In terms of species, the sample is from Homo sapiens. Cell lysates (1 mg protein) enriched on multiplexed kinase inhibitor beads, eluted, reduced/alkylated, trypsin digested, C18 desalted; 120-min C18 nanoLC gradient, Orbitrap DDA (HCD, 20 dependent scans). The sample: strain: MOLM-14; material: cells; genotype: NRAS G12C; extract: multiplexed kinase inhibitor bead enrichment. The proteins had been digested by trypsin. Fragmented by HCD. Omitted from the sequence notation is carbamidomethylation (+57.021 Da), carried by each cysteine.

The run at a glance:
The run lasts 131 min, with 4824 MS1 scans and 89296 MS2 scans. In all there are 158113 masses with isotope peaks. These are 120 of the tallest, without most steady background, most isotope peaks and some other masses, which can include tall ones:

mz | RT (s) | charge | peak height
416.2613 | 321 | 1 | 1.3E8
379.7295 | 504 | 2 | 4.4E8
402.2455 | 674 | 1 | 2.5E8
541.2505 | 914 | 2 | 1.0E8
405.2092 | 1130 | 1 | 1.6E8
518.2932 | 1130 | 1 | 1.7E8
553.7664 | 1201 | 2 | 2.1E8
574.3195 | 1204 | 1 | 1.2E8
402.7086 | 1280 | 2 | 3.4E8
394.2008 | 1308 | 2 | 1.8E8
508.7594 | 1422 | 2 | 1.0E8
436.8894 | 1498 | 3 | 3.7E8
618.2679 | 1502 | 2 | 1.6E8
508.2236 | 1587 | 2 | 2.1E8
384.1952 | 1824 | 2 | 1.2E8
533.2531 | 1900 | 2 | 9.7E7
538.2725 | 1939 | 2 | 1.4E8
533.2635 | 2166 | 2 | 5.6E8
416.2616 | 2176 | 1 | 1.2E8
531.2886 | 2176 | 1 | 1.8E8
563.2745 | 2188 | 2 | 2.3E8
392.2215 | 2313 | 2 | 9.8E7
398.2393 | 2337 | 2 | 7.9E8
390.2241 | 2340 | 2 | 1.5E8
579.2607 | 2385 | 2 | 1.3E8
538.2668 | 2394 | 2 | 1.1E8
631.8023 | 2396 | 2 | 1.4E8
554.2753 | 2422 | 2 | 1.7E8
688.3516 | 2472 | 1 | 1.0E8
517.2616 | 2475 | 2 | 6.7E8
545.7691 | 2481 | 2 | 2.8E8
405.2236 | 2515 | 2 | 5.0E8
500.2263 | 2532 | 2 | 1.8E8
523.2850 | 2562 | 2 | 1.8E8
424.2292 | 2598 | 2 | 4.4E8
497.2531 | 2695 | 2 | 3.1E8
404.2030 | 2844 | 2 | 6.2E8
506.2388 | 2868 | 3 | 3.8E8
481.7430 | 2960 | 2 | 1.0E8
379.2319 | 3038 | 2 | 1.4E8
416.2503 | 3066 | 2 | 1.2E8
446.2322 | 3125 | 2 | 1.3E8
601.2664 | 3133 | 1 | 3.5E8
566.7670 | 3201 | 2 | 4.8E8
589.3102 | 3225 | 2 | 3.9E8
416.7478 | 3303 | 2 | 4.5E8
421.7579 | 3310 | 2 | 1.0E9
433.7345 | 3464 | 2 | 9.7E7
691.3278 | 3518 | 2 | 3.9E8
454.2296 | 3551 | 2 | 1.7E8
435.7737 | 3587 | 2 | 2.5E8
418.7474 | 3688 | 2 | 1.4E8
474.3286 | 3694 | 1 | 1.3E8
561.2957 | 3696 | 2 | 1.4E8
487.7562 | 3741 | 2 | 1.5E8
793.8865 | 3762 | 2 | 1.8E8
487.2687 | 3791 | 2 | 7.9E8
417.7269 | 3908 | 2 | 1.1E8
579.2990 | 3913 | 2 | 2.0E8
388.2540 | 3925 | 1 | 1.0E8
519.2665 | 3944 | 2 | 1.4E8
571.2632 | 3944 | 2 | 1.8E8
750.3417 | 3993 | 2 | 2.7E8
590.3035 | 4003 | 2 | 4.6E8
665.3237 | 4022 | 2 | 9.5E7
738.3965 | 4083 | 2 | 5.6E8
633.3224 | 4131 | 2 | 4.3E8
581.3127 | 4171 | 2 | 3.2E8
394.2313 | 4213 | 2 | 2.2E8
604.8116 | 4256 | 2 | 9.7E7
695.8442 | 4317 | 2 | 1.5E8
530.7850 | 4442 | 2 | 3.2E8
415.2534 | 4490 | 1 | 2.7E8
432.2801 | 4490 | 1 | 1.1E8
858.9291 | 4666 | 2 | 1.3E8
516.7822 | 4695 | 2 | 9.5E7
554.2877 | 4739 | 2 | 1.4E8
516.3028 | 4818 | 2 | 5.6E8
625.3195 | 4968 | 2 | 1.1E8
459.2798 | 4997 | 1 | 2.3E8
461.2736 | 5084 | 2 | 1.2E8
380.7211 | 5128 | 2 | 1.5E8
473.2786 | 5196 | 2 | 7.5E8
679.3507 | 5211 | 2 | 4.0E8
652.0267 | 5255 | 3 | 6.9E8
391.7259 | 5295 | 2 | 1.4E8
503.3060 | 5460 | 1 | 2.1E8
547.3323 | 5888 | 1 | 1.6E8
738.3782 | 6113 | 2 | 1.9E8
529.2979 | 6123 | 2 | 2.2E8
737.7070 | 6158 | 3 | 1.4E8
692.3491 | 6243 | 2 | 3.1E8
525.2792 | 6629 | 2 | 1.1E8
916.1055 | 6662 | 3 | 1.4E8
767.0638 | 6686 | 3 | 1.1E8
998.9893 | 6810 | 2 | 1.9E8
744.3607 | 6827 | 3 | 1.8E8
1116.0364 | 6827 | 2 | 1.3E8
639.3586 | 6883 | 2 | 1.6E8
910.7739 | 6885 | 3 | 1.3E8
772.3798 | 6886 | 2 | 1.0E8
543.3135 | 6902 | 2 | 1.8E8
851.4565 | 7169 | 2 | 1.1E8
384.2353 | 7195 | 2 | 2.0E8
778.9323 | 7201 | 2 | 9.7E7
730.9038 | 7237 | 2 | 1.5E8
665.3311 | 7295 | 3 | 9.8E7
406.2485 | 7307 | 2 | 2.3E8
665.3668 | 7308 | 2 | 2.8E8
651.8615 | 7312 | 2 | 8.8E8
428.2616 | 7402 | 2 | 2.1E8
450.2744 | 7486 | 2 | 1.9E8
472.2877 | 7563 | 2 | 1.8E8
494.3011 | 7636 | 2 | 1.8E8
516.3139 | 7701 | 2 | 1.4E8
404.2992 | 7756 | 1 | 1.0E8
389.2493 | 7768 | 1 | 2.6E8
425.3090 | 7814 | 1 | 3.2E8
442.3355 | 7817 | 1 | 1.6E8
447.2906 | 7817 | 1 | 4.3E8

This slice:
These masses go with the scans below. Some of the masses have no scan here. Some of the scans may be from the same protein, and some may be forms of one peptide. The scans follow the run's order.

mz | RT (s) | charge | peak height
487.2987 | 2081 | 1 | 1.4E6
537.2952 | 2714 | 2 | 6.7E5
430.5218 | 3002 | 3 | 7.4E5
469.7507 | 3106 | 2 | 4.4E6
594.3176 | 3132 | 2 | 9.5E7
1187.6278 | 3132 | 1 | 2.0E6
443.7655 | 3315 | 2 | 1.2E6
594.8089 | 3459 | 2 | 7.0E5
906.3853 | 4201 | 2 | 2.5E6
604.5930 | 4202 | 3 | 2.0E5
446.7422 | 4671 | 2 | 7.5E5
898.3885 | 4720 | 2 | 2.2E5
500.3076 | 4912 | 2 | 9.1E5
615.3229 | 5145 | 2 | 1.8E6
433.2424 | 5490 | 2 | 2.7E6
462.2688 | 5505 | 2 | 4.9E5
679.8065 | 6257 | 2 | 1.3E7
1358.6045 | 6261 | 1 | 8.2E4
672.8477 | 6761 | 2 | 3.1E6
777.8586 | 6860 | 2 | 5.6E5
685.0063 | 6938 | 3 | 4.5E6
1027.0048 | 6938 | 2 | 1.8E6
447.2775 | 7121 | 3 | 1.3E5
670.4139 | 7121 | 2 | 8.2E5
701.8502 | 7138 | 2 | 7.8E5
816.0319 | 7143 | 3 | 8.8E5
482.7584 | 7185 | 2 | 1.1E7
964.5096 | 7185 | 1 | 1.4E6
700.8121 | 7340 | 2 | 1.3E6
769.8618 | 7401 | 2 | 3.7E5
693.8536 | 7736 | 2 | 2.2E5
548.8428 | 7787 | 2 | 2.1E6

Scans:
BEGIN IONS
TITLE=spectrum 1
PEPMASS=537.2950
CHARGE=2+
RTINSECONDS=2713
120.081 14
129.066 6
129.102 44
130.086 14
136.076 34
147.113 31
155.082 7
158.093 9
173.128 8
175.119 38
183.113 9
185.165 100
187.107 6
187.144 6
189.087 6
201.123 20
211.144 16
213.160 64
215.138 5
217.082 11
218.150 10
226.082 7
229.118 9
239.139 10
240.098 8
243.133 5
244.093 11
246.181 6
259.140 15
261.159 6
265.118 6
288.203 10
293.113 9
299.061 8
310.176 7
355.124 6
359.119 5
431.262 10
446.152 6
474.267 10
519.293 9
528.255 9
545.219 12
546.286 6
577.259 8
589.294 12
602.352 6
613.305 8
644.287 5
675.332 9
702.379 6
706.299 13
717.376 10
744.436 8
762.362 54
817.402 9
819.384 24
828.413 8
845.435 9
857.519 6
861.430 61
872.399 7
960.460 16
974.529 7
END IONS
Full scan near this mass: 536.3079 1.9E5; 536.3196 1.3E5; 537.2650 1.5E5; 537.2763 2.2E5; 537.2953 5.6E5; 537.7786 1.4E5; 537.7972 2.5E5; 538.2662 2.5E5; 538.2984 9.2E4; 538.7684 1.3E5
Ion assignments:
147.113  y1
218.150  y2
431.262  y4
546.286  y5
675.332  y6
762.362  y7
861.430  y8
213.160  b2
129.102  y1-18
130.086  y1-17
201.123  y2-17
185.165  a2
187.107  int(VS)
189.087  int(SE-28)
217.082  int(SE)
359.119  int(EDN)
446.152  int(SEDN)
Ranking:
  VLVSEDNVAK (99%)
From: Tyrosine-protein kinase CSK (CSK, P41240)

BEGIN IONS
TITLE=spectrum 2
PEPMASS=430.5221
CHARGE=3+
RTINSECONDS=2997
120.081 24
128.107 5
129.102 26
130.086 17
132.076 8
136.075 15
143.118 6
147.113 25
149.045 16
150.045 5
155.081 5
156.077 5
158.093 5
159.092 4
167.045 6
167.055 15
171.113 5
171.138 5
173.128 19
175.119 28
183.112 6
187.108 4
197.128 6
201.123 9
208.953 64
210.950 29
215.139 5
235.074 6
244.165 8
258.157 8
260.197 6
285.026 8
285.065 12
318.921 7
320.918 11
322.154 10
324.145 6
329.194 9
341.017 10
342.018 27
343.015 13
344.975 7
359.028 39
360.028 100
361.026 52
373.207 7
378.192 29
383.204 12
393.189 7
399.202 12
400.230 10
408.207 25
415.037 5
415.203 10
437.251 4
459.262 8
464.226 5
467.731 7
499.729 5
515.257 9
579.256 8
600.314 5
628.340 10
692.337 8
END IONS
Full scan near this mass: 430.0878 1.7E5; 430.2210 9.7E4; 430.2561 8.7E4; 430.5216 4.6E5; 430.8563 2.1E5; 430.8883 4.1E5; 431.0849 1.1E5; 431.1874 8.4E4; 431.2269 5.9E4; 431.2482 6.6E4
Ion assignments:
175.119  y1
322.154  y2
393.189  y3
464.226  y4
579.256  y5
692.337  y6
415.203  y7^2
158.093  y1-17
258.157  y2-64
329.194  y3-64
400.230  y4-64
515.257  y5-64
628.340  y6-64
383.204  y7-64^2
499.729  y8-17^2
159.092  Imm-W
Ranking:
  NCWHLDAAM[Oxidation]R (90%)
From: Tyrosine-protein kinase CSK (CSK, P41240)

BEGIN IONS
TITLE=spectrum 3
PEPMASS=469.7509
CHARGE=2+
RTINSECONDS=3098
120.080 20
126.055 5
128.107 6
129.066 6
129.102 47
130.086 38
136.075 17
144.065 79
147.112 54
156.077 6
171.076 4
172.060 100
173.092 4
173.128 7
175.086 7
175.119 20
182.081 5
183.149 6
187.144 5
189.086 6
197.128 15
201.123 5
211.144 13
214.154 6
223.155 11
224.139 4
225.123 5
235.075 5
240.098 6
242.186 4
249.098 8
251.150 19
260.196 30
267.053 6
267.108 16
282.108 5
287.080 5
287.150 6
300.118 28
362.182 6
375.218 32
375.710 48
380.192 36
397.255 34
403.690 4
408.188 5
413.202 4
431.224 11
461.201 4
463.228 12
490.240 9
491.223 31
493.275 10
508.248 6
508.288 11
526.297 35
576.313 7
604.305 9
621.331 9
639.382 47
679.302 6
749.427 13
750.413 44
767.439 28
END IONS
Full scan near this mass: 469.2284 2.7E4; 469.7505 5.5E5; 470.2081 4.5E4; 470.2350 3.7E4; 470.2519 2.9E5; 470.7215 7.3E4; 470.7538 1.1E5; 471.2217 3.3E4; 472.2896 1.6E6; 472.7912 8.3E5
Ion assignments:
147.112  y1
260.196  y2
397.255  y3
526.297  y4
639.382  y5
767.439  y6
172.060  b1
300.118  b2
413.202  b3
679.302  b5
129.102  y1-18
130.086  y1-17
242.186  y2-18
508.288  y4-18
749.427  y6-18
750.413  y6-17
375.218  y6-18^2
375.710  y6-17^2
282.108  b2-18
144.065  a1
223.155  int(HI-28)
249.098  int(EH-18)
251.150  int(HI)
267.108  int(EH)
362.182  int(LEH-18)
380.192  int(LEH)
493.275  int(LEHI)
508.248  int(QLEH)
Ranking:
  [Acetyl]-EQLEHIK (90%)
From: Tyrosine-protein kinase CSK (CSK, P41240)

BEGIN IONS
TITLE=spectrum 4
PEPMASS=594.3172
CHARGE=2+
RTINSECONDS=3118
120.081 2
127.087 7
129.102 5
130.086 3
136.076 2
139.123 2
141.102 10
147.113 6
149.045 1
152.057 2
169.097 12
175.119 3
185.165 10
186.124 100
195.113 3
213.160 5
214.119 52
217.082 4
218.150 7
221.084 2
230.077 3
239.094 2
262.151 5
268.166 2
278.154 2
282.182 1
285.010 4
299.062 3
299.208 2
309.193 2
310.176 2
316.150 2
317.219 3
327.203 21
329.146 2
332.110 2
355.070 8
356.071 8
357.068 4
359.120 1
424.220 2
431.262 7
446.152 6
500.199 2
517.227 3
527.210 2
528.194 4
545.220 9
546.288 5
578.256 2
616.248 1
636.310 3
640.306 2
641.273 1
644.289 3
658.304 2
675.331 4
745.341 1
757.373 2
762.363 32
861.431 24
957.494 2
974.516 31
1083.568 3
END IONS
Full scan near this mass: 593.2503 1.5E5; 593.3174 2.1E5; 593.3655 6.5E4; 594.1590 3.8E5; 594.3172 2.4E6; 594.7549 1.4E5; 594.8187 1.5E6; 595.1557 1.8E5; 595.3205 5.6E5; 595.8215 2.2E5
Compared with scan 1, the neutral mass is about 114.04 Da heavier. Recurring here: that scan's y1, y2, y4, y5, y6, y7 and y8. Shifted by that mass: that scan's b2 to 327.203 (b3 here).
Ion assignments:
147.113  y1
218.150  y2
317.219  y3
431.262  y4
546.288  y5
675.331  y6
762.363  y7
861.431  y8
974.516  y9
214.119  b2
327.203  b3
757.373  b7
129.102  y1-18
130.086  y1-17
658.304  y6-17
745.341  y7-17
957.494  y9-17
309.193  b3-18
310.176  b3-17
186.124  a2
299.208  a3
185.165  int(VL-28)
213.160  int(VL)
217.082  int(SE)
230.077  int(DN)
316.150  int(VSE)
329.146  int(DNV)
332.110  int(SED)
359.120  int(EDN)
446.152  int(SEDN)
Ranking:
  NVLVSEDNVAK (99%)
From: Tyrosine-protein kinase CSK (CSK, P41240)

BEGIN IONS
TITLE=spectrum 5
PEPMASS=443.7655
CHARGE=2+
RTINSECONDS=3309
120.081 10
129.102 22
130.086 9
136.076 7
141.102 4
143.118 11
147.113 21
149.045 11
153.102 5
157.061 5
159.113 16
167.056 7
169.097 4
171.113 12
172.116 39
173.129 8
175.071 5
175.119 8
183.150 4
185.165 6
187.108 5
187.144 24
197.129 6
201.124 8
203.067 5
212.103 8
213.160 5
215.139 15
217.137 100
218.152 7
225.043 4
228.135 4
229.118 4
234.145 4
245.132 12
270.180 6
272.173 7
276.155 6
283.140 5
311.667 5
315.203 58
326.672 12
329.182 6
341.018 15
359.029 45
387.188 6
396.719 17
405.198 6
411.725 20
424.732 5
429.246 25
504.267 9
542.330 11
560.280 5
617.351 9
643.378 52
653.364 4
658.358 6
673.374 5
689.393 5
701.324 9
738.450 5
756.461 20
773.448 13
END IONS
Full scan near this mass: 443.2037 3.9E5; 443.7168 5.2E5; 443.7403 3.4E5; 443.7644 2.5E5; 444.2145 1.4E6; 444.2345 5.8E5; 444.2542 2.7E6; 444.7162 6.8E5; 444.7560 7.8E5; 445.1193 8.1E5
Ion assignments:
147.113  y1
276.155  y2
405.198  y3
504.267  y4
617.351  y5
773.448  y7
171.113  b2
270.180  b3
129.102  y1-18
130.086  y1-17
387.188  y3-18
153.102  b2-18
143.118  a2
Ranking:
  LGVIVEEK (90%)
From: Tyrosine-protein kinase CSK (CSK, P41240)

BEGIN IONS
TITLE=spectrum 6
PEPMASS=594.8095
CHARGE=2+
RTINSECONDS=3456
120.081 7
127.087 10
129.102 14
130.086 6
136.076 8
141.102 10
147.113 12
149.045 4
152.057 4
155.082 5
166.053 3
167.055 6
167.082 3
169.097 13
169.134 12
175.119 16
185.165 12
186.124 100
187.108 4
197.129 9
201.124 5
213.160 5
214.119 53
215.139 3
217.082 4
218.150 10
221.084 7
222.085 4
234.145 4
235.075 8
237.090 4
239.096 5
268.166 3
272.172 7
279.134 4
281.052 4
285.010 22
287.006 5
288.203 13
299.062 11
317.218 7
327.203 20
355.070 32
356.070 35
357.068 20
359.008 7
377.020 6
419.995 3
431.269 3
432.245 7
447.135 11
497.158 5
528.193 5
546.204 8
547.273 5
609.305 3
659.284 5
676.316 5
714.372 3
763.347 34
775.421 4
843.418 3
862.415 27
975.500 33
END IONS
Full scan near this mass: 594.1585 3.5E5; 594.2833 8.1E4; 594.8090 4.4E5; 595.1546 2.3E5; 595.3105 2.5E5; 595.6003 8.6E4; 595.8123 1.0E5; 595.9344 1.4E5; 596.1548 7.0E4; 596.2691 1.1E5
Compared with scan 4, the neutral mass is about 0.98 Da heavier. The peaks in common include scan 4's b2, b3, y1, y2 and y3. Shifted by that mass: scan 4's y4 to 432.245, y5 to 547.273, y6 to 676.316, y7 to 763.347, y8 to 862.415.
Ion assignments:
147.113  y1
218.150  y2
317.218  y3
432.245  y4
547.273  y5
676.316  y6
763.347  y7
862.415  y8
975.500  y9
214.119  b2
327.203  b3
129.102  y1-18
130.086  y1-17
201.124  y2-17
659.284  y6-17
186.124  a2
169.097  int(VS-18)
185.165  int(VL-28)
187.108  int(VS)
213.160  int(VL)
217.082  int(SE)
447.135  int(SEDN[Deamidated])
Ranking:
  NVLVSEDN[Deamidated]VAK (99%)
From: Tyrosine-protein kinase CSK (CSK, P41240)

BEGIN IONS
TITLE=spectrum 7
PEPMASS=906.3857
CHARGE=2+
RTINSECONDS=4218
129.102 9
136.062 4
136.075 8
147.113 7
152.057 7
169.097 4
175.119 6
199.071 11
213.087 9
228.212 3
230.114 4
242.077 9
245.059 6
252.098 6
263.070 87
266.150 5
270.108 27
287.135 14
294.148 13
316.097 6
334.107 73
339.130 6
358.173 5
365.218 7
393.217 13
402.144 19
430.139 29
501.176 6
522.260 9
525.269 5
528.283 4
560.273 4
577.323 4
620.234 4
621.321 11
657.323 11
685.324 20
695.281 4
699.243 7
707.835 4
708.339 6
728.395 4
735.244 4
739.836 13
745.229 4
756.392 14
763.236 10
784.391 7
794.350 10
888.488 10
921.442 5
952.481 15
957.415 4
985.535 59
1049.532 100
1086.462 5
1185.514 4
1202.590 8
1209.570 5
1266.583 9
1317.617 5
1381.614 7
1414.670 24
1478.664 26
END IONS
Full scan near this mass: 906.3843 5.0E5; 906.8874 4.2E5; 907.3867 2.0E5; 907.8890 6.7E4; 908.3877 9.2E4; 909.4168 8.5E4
Ion assignments:
147.113  y1
294.148  y2
393.217  y3
522.260  y4
685.324  y5
784.391  y6
952.481  y8
1049.532  y9
525.269  y9^2
1209.570  y10
1266.583  y11
1381.614  y12
1478.664  y13
739.836  y13^2
263.070  b2
334.107  b3
763.236  b7
129.102  y1-18
621.321  y5-64
888.488  y8-64
985.535  y9-64
1202.590  y11-64
1317.617  y12-64
1414.670  y13-64
707.835  y13-64^2
199.071  b2-64
245.059  b2-18
270.108  b3-64
316.097  b3-18
699.243  b7-64
745.229  b7-18
735.244  a7
169.097  int(AP)
213.087  int(PD)
266.150  int(PPA)
365.218  int(PPAV)
430.139  int(PDGC)
528.283  int(PPAVY)
560.273  int(PAVYE)
657.323  int(PPAVYE)
136.075  Imm-Y
708.339  y13-64^2 M+1
Ranking:
  M[Oxidation]DAPDGCPPAVYEVM[Oxidation]K (99%)
From: Tyrosine-protein kinase CSK (CSK, P41240)

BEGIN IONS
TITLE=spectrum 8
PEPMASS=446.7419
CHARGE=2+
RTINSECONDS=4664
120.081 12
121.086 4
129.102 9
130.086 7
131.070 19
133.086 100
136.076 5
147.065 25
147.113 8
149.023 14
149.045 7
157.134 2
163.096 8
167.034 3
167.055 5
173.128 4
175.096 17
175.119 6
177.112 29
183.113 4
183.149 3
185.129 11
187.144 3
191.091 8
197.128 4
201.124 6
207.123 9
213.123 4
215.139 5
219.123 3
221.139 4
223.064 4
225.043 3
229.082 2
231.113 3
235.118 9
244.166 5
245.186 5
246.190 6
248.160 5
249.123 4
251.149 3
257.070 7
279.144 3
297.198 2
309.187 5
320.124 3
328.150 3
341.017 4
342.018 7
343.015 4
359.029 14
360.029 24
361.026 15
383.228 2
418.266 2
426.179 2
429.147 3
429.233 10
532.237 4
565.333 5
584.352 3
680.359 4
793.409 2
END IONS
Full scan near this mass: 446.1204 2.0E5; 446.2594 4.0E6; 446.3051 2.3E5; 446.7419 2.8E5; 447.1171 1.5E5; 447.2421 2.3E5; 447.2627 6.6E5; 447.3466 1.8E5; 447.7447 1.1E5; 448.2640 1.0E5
Ion assignments:
147.113  y1
248.160  y2
418.266  y4
565.333  y5
680.359  y6
213.123  b2
328.150  b3
532.237  b5
129.102  y1-18
130.086  y1-17
201.124  y4-17^2
185.129  a2
120.081  Imm-F
Ranking:
  [Delta:H(2)C(2)]-VSDFGLTK (35%)
From: Tyrosine-protein kinase CSK (CSK, P41240), if the peptide is right

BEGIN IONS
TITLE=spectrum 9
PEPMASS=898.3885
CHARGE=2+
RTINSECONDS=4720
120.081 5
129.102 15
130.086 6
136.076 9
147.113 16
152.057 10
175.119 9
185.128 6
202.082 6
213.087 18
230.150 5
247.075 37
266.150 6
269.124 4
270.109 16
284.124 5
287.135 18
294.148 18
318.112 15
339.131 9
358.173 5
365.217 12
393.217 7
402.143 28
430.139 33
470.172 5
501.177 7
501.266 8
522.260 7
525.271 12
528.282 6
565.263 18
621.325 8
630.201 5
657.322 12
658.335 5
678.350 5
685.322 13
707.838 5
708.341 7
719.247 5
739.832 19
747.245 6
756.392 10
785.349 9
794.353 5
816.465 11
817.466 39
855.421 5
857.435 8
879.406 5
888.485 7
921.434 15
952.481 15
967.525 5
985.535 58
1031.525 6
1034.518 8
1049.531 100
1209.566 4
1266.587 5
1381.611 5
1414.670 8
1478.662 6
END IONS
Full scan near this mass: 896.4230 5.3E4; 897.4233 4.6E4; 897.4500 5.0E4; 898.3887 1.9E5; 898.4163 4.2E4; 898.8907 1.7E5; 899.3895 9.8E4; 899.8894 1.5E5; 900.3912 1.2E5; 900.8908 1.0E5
Relative to scan 7, the neutral mass is about 15.99 Da lighter. Shared peaks include that scan's y8, y9, y9^2, y10, y11, y12, y13 and y13^2. Moved by the same mass: that scan's b2 to 247.075, b3 to 318.112, b7 to 747.245.
Ion assignments:
147.113  y1
294.148  y2
393.217  y3
522.260  y4
685.322  y5
855.421  y7
952.481  y8
1049.531  y9
525.271  y9^2
1209.566  y10
1266.587  y11
1381.611  y12
1478.662  y13
739.832  y13^2
247.075  b2
318.112  b3
747.245  b7
129.102  y1-18
130.086  y1-17
230.150  y2-64
621.325  y5-64
888.485  y8-64
985.535  y9-64
1031.525  y9-18
1414.670  y13-64
707.838  y13-64^2
719.247  a7
266.150  int(PPA)
270.109  int(PDG)
284.124  int(DAP)
365.217  int(PPAV)
430.139  int(PDGC)
528.282  int(PPAVY)
657.322  int(PPAVYE)
136.076  Imm-Y
708.341  y13-64^2 M+1
Ranking:
  MDAPDGCPPAVYEVM[Oxidation]K (99%)
From: Tyrosine-protein kinase CSK (CSK, P41240)

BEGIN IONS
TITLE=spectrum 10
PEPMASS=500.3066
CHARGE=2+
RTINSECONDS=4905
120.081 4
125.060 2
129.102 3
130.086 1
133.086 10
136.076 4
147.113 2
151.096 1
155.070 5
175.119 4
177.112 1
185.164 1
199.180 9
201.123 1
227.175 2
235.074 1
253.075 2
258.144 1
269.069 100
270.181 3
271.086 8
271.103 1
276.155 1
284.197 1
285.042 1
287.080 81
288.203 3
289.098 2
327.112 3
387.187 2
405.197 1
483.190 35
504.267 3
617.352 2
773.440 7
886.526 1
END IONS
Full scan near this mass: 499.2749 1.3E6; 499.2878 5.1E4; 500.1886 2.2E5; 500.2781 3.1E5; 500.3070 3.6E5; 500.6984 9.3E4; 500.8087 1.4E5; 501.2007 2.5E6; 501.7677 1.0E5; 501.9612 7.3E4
Relative to scan 5, the neutral mass is about 113.08 Da heavier. Shared peaks include that scan's y1, y2, y3, y4, y5 and y7. Moved by the same mass: that scan's b2 to 284.197 (b3 here).
Ion assignments:
147.113  y1
276.155  y2
405.197  y3
504.267  y4
617.352  y5
773.440  y7
886.526  y8
227.175  b2
284.197  b3
129.102  y1-18
130.086  y1-17
258.144  y2-18
387.187  y3-18
199.180  a2
Ranking:
  LLGVIVEEK (90%)
From: Tyrosine-protein kinase CSK (CSK, P41240)

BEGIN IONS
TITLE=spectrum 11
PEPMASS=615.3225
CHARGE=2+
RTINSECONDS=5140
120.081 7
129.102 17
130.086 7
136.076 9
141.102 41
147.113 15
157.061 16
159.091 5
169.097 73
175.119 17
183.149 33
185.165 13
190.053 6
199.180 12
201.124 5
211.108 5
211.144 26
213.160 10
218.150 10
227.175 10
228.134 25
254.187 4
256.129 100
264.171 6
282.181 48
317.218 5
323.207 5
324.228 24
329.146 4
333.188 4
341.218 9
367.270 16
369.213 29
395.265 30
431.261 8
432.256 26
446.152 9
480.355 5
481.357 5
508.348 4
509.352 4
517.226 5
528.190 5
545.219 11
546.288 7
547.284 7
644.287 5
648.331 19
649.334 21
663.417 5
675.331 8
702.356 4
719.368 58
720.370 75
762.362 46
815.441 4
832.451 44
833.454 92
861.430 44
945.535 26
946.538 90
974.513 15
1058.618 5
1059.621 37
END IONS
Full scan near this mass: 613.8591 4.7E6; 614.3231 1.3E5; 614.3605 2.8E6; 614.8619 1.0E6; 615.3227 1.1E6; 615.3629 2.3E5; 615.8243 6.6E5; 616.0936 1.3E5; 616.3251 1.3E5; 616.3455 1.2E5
Against scan 4, this peptide measures about 42.01 Da heavier. Shared peaks include that scan's y2, y3, y4, y5, y6, y7, y8 and y9. Moved by the same mass: that scan's b2 to 256.129, b3 to 369.213.
Ion assignments:
147.113  y1
218.150  y2
317.218  y3
431.261  y4
546.288  y5
675.331  y6
762.362  y7
861.430  y8
974.513  y9
157.061  b1
256.129  b2
369.213  b3
129.102  y1-18
130.086  y1-17
201.124  y2-17
228.134  a2
341.218  a3
329.146  int(DNV)
446.152  int(SEDN)
Ranking:
  [Acetyl]-NVLVSEDNVAK (90%)
From: Tyrosine-protein kinase CSK (CSK, P41240)

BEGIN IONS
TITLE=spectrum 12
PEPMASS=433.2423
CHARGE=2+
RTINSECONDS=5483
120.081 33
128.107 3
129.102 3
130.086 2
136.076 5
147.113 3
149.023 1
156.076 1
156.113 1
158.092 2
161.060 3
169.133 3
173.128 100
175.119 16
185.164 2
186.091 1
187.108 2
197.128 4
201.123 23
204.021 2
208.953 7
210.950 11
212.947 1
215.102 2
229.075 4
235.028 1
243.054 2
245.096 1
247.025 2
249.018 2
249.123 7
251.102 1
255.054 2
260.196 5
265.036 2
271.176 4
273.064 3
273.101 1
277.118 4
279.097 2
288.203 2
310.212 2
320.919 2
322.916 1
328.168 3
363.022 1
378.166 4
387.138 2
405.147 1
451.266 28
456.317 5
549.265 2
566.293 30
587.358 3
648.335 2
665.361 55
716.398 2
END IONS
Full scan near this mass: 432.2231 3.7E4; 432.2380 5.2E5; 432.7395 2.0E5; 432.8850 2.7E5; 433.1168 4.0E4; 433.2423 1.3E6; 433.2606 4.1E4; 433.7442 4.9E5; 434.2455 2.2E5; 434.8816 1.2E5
Ion assignments:
175.119  y1
288.203  y2
451.266  y3
566.293  y4
665.361  y5
201.123  b2
158.092  y1-17
271.176  y2-17
549.265  y4-17
648.335  y5-17
173.128  a2
187.108  int(VD-28)
215.102  int(VD)
251.102  int(DY-28)
279.097  int(DY)
378.166  int(VDY)
136.076  Imm-Y
Ranking:
  SLVDYLR (99%)
From: Tyrosine-protein kinase CSK (CSK, P41240)

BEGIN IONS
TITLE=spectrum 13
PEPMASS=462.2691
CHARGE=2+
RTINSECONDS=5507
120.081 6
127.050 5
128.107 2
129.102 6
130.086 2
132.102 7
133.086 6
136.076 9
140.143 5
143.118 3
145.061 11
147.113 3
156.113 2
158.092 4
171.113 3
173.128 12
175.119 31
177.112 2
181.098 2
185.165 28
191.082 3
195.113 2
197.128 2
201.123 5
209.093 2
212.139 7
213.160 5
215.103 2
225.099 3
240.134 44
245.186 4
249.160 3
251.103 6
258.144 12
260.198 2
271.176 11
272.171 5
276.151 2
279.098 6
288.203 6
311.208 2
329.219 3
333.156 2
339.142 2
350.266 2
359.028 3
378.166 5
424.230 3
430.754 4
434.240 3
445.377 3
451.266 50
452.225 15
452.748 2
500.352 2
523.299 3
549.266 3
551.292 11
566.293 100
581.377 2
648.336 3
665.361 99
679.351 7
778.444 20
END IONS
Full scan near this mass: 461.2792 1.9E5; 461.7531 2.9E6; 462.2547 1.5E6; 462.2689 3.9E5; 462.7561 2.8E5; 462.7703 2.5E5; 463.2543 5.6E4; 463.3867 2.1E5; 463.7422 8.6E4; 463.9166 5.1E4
Ion assignments:
132.102  y1
245.186  y2
225.099  b2
339.142  b3
452.225  b4
551.292  b5
276.151  b5^2
679.351  b6
424.230  a4
523.299  a5
Ranking:
  HSNLVQLL (70%)
From: Tyrosine-protein kinase CSK (CSK, P41240), if the peptide is right

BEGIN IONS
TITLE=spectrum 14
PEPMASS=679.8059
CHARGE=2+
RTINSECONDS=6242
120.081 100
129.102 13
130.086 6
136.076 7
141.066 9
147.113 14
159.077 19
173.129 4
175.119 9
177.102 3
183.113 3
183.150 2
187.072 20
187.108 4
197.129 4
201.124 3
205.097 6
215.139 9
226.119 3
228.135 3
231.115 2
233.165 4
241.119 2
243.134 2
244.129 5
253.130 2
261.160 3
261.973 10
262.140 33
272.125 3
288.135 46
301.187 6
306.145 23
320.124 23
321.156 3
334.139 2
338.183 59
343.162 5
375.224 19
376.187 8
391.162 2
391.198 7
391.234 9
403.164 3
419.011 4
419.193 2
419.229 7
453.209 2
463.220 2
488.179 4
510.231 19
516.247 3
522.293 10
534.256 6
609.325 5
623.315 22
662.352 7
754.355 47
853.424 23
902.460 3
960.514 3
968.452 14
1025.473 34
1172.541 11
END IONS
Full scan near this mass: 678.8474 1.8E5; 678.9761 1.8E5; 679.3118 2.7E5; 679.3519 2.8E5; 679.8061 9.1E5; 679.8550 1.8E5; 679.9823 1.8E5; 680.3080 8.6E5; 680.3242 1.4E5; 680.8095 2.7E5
Ion assignments:
175.119  y1
338.183  y2
453.209  y3
510.231  y4
623.315  y5
754.355  y6
853.424  y7
968.452  y8
1025.473  y9
1172.541  y10
187.072  b2
334.139  b3
391.162  b4
321.156  y2-17
488.179  b5-18
159.077  a2
306.145  a3
177.102  int(FG-28)
205.097  int(FG)
231.115  int(VM)
272.125  int(GDV)
320.124  int(FGD)
403.164  int(GDVM)
419.193  int(FGDV)
120.081  Imm-F
136.076  Imm-Y
Ranking:
  GEFGDVMLGDYR (99%)
From: Tyrosine-protein kinase CSK (CSK, P41240)

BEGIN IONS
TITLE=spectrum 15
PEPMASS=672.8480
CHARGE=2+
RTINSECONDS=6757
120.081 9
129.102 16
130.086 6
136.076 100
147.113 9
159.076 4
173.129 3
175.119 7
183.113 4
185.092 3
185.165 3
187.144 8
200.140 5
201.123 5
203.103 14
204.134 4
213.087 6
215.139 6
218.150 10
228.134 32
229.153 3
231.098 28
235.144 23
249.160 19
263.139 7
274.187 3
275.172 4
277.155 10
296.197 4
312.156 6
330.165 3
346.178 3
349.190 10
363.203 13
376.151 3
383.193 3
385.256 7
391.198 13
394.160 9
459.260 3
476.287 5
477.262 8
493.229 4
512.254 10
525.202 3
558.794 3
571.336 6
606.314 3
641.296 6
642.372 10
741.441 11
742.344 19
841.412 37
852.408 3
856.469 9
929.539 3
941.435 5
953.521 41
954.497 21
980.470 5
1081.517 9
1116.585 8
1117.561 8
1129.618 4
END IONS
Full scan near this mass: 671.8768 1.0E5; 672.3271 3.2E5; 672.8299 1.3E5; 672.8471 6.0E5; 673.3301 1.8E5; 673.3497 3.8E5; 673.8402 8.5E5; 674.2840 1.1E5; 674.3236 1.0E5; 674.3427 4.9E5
Ion assignments:
147.113  y1
218.150  y2
349.190  y3
512.254  y4
641.296  y5
742.344  y6
841.412  y7
954.497  y8
1117.561  y9
228.134  b3
391.198  b4
129.102  y1-18
130.086  y1-17
201.123  y2-17
200.140  a3
363.203  a4
249.160  int(LY-28)
277.155  int(LY)
312.156  int(VTE-18)
330.165  int(VTE)
493.229  int(VTEY)
525.202  int(TEYM)
136.076  Imm-Y
Ranking:
  GGLYIVTEYMAK (99%)
From: Tyrosine-protein kinase CSK (CSK, P41240)
Probable second peptide in the scan: TEYPDVAWPLR/2 at m/z 673.84, with y1 175.119, b2 231.098, y3 385.256, b3 394.160, y4 571.336, y5 642.372, y6 741.441, y7 856.469, y8 953.521, y9 1116.585

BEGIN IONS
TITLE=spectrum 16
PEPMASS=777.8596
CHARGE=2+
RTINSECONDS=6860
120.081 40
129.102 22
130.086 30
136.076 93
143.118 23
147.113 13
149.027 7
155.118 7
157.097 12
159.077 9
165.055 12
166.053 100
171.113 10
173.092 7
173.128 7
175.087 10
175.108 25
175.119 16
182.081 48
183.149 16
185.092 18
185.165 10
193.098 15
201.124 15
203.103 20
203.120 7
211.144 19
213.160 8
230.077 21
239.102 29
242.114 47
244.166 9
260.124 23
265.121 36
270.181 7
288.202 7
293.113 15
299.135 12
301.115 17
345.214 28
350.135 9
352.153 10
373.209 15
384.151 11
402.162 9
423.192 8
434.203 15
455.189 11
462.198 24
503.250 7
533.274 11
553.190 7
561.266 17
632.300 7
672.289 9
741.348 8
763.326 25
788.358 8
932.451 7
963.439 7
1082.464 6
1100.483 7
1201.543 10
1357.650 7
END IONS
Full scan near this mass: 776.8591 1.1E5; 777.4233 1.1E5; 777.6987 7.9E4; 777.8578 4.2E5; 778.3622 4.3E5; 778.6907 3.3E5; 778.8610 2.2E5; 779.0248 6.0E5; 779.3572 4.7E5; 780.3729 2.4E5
Ion assignments:
166.053  y1
265.121  y2
352.153  y3
423.192  y4
230.077  b2
301.115  b3
402.162  b4
672.289  b7
932.451  b9
201.124  y2-64
384.151  b4-18
455.189  b5-18
120.081  Imm-F
Ranking:
  NDATAQAFLAEASVM[Oxidation] (99%)
From: Tyrosine-protein kinase CSK (CSK, P41240)

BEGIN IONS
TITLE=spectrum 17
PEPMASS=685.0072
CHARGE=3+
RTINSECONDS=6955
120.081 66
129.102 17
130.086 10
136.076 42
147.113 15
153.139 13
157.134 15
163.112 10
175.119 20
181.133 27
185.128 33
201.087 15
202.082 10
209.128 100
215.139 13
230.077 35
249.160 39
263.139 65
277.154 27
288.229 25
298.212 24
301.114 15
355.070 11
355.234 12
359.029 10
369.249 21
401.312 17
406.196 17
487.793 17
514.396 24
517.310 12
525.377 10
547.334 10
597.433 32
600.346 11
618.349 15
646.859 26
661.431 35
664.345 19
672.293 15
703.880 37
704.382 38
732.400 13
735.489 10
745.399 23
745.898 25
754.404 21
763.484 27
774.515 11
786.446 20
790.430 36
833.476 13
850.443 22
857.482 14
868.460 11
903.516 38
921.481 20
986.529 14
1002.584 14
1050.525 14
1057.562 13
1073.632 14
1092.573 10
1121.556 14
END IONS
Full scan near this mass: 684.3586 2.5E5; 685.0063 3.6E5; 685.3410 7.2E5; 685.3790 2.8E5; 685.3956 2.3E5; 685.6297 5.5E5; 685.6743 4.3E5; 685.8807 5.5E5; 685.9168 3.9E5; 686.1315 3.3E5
Compared with scan 16, this peptide measures about 498.30 Da heavier. Recurring here: scan 16's b2, b3 and b7. Shifted by that mass: that scan's y1 to 664.345 (y5 here), y3 to 850.443 (y7 here), y4 to 921.481 (y8 here).
Ion assignments:
175.119  y1
517.310  y4
664.345  y5
850.443  y7
921.481  y8
1050.525  y9
1121.556  y10
230.077  b2
301.114  b3
672.293  b7
600.346  y5-64
745.399  y6-18
786.446  y7-64
857.482  y8-64
986.529  y9-64
1057.562  y10-64
202.082  a2
120.081  Imm-F
Ranking:
  NDATAQAFLAEASVM[Oxidation]TQLR (99%)
From: Tyrosine-protein kinase CSK (CSK, P41240)
Probable second peptide in the scan: ALLAVIGADSVTLK/2 at m/z 685.92, with y1 147.113, b2 185.128, b3 298.212, b4 369.249, y8 790.430, y9 903.516, y10 1002.584

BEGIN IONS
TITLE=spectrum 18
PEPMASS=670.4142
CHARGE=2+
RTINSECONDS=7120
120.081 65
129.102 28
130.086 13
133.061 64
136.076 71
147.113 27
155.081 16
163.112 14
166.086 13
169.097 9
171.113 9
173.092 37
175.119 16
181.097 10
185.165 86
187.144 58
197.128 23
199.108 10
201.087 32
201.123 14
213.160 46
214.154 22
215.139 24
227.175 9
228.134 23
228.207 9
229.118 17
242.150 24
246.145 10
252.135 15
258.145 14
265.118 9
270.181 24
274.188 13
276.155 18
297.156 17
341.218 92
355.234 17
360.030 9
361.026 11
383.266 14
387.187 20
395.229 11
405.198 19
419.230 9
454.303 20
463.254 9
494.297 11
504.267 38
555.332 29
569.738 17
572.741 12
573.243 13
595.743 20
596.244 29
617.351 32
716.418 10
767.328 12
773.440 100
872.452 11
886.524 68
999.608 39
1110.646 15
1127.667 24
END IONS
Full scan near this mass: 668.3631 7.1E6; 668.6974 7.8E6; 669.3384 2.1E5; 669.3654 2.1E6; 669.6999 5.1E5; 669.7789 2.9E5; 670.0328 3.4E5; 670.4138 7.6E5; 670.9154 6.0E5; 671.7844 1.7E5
Against scan 10, the neutral mass is about 340.22 Da heavier. The peaks in common include scan 10's y1, y2, y3, y4, y5, y7 and y8.
Ion assignments:
147.113  y1
276.155  y2
405.198  y3
504.267  y4
617.351  y5
716.418  y6
773.440  y7
886.524  y8
999.608  y9
1127.667  y10
213.160  b2
341.218  b3
454.303  b4
129.102  y1-18
130.086  y1-17
258.145  y2-18
387.187  y3-18
1110.646  y10-17
555.332  y10-18^2
185.165  a2
171.113  int(LG)
201.123  int(VE-28)
214.154  int(QL-28)
227.175  int(LL)
228.134  int(VQ)
229.118  int(VE)
242.150  int(QL)
270.181  int(LGV)
355.234  int(QLL)
383.266  int(LLGV)
Ranking:
  LVQLLGVIVEEK (99%)
From: Tyrosine-protein kinase CSK (CSK, P41240)

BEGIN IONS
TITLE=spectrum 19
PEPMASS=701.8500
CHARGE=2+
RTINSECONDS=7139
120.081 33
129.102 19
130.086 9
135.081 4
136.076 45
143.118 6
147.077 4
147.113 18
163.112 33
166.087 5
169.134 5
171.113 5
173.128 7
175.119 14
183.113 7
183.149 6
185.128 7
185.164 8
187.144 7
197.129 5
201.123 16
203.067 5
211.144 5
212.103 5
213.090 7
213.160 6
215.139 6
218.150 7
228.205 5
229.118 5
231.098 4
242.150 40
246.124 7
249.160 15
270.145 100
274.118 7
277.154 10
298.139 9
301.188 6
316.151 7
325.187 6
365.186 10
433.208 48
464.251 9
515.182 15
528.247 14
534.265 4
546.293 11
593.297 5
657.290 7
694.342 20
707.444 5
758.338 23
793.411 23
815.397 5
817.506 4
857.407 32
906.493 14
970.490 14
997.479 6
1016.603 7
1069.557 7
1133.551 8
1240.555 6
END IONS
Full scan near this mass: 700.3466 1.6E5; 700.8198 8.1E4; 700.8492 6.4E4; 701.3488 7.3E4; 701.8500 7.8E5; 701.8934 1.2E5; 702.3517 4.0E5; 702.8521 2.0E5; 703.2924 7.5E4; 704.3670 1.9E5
Ion assignments:
147.113  y1
218.150  y2
365.186  y3
528.247  y4
657.290  y5
758.338  y6
857.407  y7
970.490  y8
1133.551  y9
270.145  b3
433.208  b4
546.293  b5
129.102  y1-18
130.086  y1-17
201.123  y2-17
301.188  y3-64
464.251  y4-64
593.297  y5-64
694.342  y6-64
793.411  y7-64
906.493  y8-64
1069.557  y9-64
242.150  a3
143.118  int(GL-28)
171.113  int(GL)
185.164  int(IV-28)
213.160  int(IV)
231.098  int(TE)
249.160  int(LY-28)
277.154  int(LY)
136.076  Imm-Y
Ranking:
  [Acetyl]-GGLYIVTEYM[Oxidation]AK (85%)
From: Tyrosine-protein kinase CSK (CSK, P41240)

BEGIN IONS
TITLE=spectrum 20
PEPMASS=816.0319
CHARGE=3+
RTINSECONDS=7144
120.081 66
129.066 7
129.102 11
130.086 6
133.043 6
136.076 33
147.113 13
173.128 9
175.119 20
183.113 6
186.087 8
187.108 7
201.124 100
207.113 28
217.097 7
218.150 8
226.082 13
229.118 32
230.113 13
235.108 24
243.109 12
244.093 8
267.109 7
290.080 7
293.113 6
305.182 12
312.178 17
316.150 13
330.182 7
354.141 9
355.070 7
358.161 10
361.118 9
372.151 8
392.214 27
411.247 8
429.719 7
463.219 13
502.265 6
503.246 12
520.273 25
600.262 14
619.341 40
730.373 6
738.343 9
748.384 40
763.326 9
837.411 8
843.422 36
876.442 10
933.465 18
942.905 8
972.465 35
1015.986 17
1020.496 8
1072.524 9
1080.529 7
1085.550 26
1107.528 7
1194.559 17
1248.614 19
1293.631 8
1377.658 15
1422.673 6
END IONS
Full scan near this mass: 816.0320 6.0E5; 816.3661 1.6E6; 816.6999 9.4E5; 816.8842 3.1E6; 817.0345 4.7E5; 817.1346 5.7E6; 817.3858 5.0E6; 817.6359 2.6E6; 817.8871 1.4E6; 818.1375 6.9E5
Ion assignments:
175.119  y1
312.178  y2
411.247  y3
843.422  y7
972.465  y8
1085.550  y9
1248.614  y10
1377.658  y11
942.905  y15^2
235.108  b2
463.219  b4
217.097  b2-18
330.182  b3-18
207.113  a2
316.150  int(SLD)
361.118  int(CEA)
120.081  Imm-F
133.043  Imm-C(cam)
136.076  Imm-Y
Ranking:
  FSLDVCEAM[Oxidation]EYLEGNNFVHR (99%)
From: Tyrosine-protein kinase CSK (CSK, P41240)
Probable second peptide in the scan: DIENQYETQITQIEHEVSSSGQEVQSSAK/4 at m/z 816.88, with y1 147.113, y2 218.150, b2 229.118, y3 305.182, b3 358.161, y4 392.214, y5 520.273, b5 600.262, y6 619.341, y7 748.384, b6 763.326, y8 876.442, y9 933.465, y10 1020.496, y11 1107.528, y12 1194.559, y13 1293.631, y14 1422.673

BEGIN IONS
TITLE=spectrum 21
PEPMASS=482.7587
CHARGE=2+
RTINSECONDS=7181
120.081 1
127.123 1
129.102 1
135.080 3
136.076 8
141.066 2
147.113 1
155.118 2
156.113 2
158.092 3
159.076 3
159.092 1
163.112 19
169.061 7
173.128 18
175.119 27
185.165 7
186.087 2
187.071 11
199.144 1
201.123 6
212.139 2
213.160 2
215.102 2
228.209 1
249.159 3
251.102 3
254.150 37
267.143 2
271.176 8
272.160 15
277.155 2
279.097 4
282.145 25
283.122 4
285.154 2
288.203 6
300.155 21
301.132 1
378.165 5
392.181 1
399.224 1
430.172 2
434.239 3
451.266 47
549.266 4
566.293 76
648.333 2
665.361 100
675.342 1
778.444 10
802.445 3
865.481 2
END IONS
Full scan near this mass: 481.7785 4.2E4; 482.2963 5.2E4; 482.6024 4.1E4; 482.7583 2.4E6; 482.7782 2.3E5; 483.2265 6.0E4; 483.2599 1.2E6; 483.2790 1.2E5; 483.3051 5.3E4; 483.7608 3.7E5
Relative to scan 12, the neutral mass is about 99.03 Da heavier. The peaks in common include that scan's y1, y2, y3, y4 and y5. Shifted by that mass: scan 12's b2 to 300.155 (b3 here).
Ion assignments:
175.119  y1
288.203  y2
451.266  y3
566.293  y4
665.361  y5
778.444  y6
865.481  y7
187.071  b2
300.155  b3
399.224  b4
158.092  y1-17
271.176  y2-17
434.239  y3-17
549.266  y4-17
648.333  y5-17
169.061  b2-18
282.145  b3-18
159.076  a2
272.160  a3
173.128  int(SL-28)
185.165  int(LV-28)
201.123  int(SL)
213.160  int(LV)
215.102  int(VD)
249.159  int(YL-28)
251.102  int(DY-28)
277.155  int(YL)
279.097  int(DY)
378.165  int(VDY)
392.181  int(DYL)
136.076  Imm-Y
Ranking:
  [Acetyl]-GSLVDYLR (85%)
From: Tyrosine-protein kinase CSK (CSK, P41240)

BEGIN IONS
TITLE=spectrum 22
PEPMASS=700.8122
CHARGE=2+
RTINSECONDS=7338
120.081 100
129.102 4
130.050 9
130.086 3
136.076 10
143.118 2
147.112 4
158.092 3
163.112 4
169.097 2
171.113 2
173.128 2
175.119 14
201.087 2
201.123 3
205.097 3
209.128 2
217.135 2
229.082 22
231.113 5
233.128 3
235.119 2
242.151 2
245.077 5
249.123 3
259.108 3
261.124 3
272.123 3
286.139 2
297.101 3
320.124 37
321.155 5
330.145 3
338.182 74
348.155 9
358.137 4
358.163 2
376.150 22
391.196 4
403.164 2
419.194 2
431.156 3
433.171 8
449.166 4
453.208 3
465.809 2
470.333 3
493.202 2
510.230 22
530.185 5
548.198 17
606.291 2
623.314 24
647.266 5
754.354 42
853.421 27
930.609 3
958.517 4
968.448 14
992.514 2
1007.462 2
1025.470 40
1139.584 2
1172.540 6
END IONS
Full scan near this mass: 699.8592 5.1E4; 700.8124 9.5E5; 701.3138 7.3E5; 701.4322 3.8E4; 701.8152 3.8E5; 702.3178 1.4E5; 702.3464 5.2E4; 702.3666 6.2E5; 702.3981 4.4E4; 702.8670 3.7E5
Compared with scan 14, this peptide measures about 42.01 Da heavier. Shared peaks include that scan's y3, y4, y5, y6, y7, y8, y9 and y10. Shifted by that mass: that scan's b2 to 229.082, b3 to 376.150, b4 to 433.171.
Ion assignments:
175.119  y1
338.182  y2
453.208  y3
510.230  y4
623.314  y5
754.354  y6
853.421  y7
968.448  y8
1025.470  y9
1172.540  y10
229.082  b2
376.150  b3
433.171  b4
548.198  b5
647.266  b6
158.092  y1-17
321.155  y2-17
493.202  y4-17
606.291  y5-17
1007.462  y9-18
358.137  b3-18
530.185  b5-18
201.087  a2
348.155  a3
143.118  int(LG-28)
171.113  int(LG)
205.097  int(FG)
272.123  int(GDV)
286.139  int(LGD)
320.124  int(FGD)
403.164  int(GDVM)
419.194  int(FGDV)
449.166  int(EFGD)
120.081  Imm-F
136.076  Imm-Y
Ranking:
  [Acetyl]-GEFGDVMLGDYR (85%)
From: Tyrosine-protein kinase CSK (CSK, P41240)

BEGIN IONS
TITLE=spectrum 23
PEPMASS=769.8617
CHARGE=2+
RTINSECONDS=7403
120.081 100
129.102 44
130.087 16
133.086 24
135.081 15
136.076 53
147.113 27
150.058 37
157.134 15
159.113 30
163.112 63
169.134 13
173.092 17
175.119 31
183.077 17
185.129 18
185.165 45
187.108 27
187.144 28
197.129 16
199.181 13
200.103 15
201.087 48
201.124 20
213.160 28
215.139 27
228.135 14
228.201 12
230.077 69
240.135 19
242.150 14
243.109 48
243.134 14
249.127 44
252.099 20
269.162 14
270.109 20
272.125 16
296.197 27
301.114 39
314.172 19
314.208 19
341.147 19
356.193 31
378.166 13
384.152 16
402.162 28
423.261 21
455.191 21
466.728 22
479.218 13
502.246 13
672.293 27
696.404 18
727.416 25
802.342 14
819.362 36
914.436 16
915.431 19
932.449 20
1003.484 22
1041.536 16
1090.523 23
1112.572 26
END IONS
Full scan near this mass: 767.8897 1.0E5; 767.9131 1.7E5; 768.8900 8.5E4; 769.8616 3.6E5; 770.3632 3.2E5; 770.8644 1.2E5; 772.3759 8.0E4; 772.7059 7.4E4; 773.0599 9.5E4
Against scan 16, this peptide measures about 16.00 Da lighter. Recurring here: scan 16's b2, b3, b4, b7 and b9. Shifted by that mass: scan 16's y1 to 150.058, y2 to 249.127.
Ion assignments:
150.058  y1
249.127  y2
230.077  b2
301.114  b3
402.162  b4
672.293  b7
819.362  b8
932.449  b9
1003.484  b10
384.152  b4-18
455.191  b5-18
802.342  b8-17
914.436  b9-18
272.125  int(AEA)
314.172  int(LAE)
120.081  Imm-F
Ranking:
  NDATAQAFLAEASVM (99%)
From: Tyrosine-protein kinase CSK (CSK, P41240)

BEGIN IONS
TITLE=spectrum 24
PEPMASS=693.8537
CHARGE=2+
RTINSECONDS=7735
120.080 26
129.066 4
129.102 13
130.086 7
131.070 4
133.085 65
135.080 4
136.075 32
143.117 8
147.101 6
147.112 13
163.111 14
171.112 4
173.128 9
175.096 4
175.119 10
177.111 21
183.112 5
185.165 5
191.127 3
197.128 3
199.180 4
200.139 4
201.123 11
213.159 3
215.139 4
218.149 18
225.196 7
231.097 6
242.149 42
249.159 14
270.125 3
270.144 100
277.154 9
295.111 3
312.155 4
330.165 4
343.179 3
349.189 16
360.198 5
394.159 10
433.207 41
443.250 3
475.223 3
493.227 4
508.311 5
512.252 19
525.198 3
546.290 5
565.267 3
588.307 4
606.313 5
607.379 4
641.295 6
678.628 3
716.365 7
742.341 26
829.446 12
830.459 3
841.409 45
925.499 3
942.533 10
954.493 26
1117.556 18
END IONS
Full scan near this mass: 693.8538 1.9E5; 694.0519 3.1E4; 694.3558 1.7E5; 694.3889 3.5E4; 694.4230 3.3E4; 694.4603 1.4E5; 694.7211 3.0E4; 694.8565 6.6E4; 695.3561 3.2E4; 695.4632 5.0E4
Compared with scan 19, the neutral mass is about 15.99 Da lighter. Shared peaks include scan 19's b3, b4, b5, y1 and y2. Shifted by that mass: scan 19's y3 to 349.189, y4 to 512.252, y5 to 641.295, y6 to 742.341, y7 to 841.409.
Ion assignments:
147.112  y1
218.149  y2
349.189  y3
512.252  y4
641.295  y5
742.341  y6
841.409  y7
954.493  y8
1117.556  y9
270.144  b3
433.207  b4
546.290  b5
129.102  y1-18
130.086  y1-17
200.139  y2-18
201.123  y2-17
129.066  a2
242.149  a3
143.117  int(GL-28)
171.112  int(GL)
185.165  int(IV-28)
213.159  int(IV)
231.097  int(TE)
249.159  int(LY-28)
277.154  int(LY)
295.111  int(YM)
312.155  int(VTE-18)
330.165  int(VTE)
394.159  int(TEY)
443.250  int(IVTE)
493.227  int(VTEY)
525.198  int(TEYM)
136.075  Imm-Y
Ranking:
  [Acetyl]-GGLYIVTEYMAK (85%)
From: Tyrosine-protein kinase CSK (CSK, P41240)

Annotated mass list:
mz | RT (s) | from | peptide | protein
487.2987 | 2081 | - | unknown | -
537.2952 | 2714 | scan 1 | VLVSEDNVAK | CSK
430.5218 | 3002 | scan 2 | NCWHLDAAM[Oxidation]R | CSK
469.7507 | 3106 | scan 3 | [Acetyl]-EQLEHIK | CSK
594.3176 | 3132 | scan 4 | NVLVSEDNVAK | CSK
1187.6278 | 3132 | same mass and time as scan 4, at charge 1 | NVLVSEDNVAK | CSK
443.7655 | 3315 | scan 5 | LGVIVEEK | CSK
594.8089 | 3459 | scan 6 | NVLVSEDN[Deamidated]VAK | CSK
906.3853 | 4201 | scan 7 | M[Oxidation]DAPDGCPPAVYEVM[Oxidation]K | CSK
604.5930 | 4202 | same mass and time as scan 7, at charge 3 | M[Oxidation]DAPDGCPPAVYEVM[Oxidation]K | CSK
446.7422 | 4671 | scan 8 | [Delta:H(2)C(2)]-VSDFGLTK (only a guess) | CSK, if the peptide is right
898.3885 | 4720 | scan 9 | MDAPDGCPPAVYEVM[Oxidation]K | CSK
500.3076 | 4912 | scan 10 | LLGVIVEEK | CSK
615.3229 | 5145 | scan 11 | [Acetyl]-NVLVSEDNVAK | CSK
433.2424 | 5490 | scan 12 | SLVDYLR | CSK
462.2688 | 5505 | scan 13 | HSNLVQLL (uncertain) | CSK, if the peptide is right
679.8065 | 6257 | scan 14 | GEFGDVMLGDYR | CSK
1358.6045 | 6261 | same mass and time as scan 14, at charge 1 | GEFGDVMLGDYR | CSK
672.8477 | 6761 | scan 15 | GGLYIVTEYMAK | CSK
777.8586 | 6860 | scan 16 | NDATAQAFLAEASVM[Oxidation] | CSK
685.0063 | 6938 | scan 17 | NDATAQAFLAEASVM[Oxidation]TQLR | CSK
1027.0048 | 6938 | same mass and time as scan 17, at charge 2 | NDATAQAFLAEASVM[Oxidation]TQLR | CSK
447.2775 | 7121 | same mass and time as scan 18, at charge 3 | LVQLLGVIVEEK | CSK
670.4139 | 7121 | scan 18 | LVQLLGVIVEEK | CSK
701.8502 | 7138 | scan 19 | [Acetyl]-GGLYIVTEYM[Oxidation]AK | CSK
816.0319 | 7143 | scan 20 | FSLDVCEAM[Oxidation]EYLEGNNFVHR | CSK
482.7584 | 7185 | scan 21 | [Acetyl]-GSLVDYLR | CSK
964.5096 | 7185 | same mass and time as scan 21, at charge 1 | [Acetyl]-GSLVDYLR | CSK
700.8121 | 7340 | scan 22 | [Acetyl]-GEFGDVMLGDYR | CSK
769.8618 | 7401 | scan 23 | NDATAQAFLAEASVM | CSK
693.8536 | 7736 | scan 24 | [Acetyl]-GGLYIVTEYMAK | CSK
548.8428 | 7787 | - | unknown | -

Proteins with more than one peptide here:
- Scans 1, 2, 3, 4, 5, 6, 7, 9, 10, 11, 12, 14, 15, 16, 17, 18, 19, 20, 21, 22, 23 and 24: 15 peptides of Tyrosine-protein kinase CSK (CSK, P41240). These scans cover residues 204-215, 226-244, 248-279, 294-313, 319-329, 405-430 and 438-444 of its 450 residues. Scans 8 and 13 may belong here too.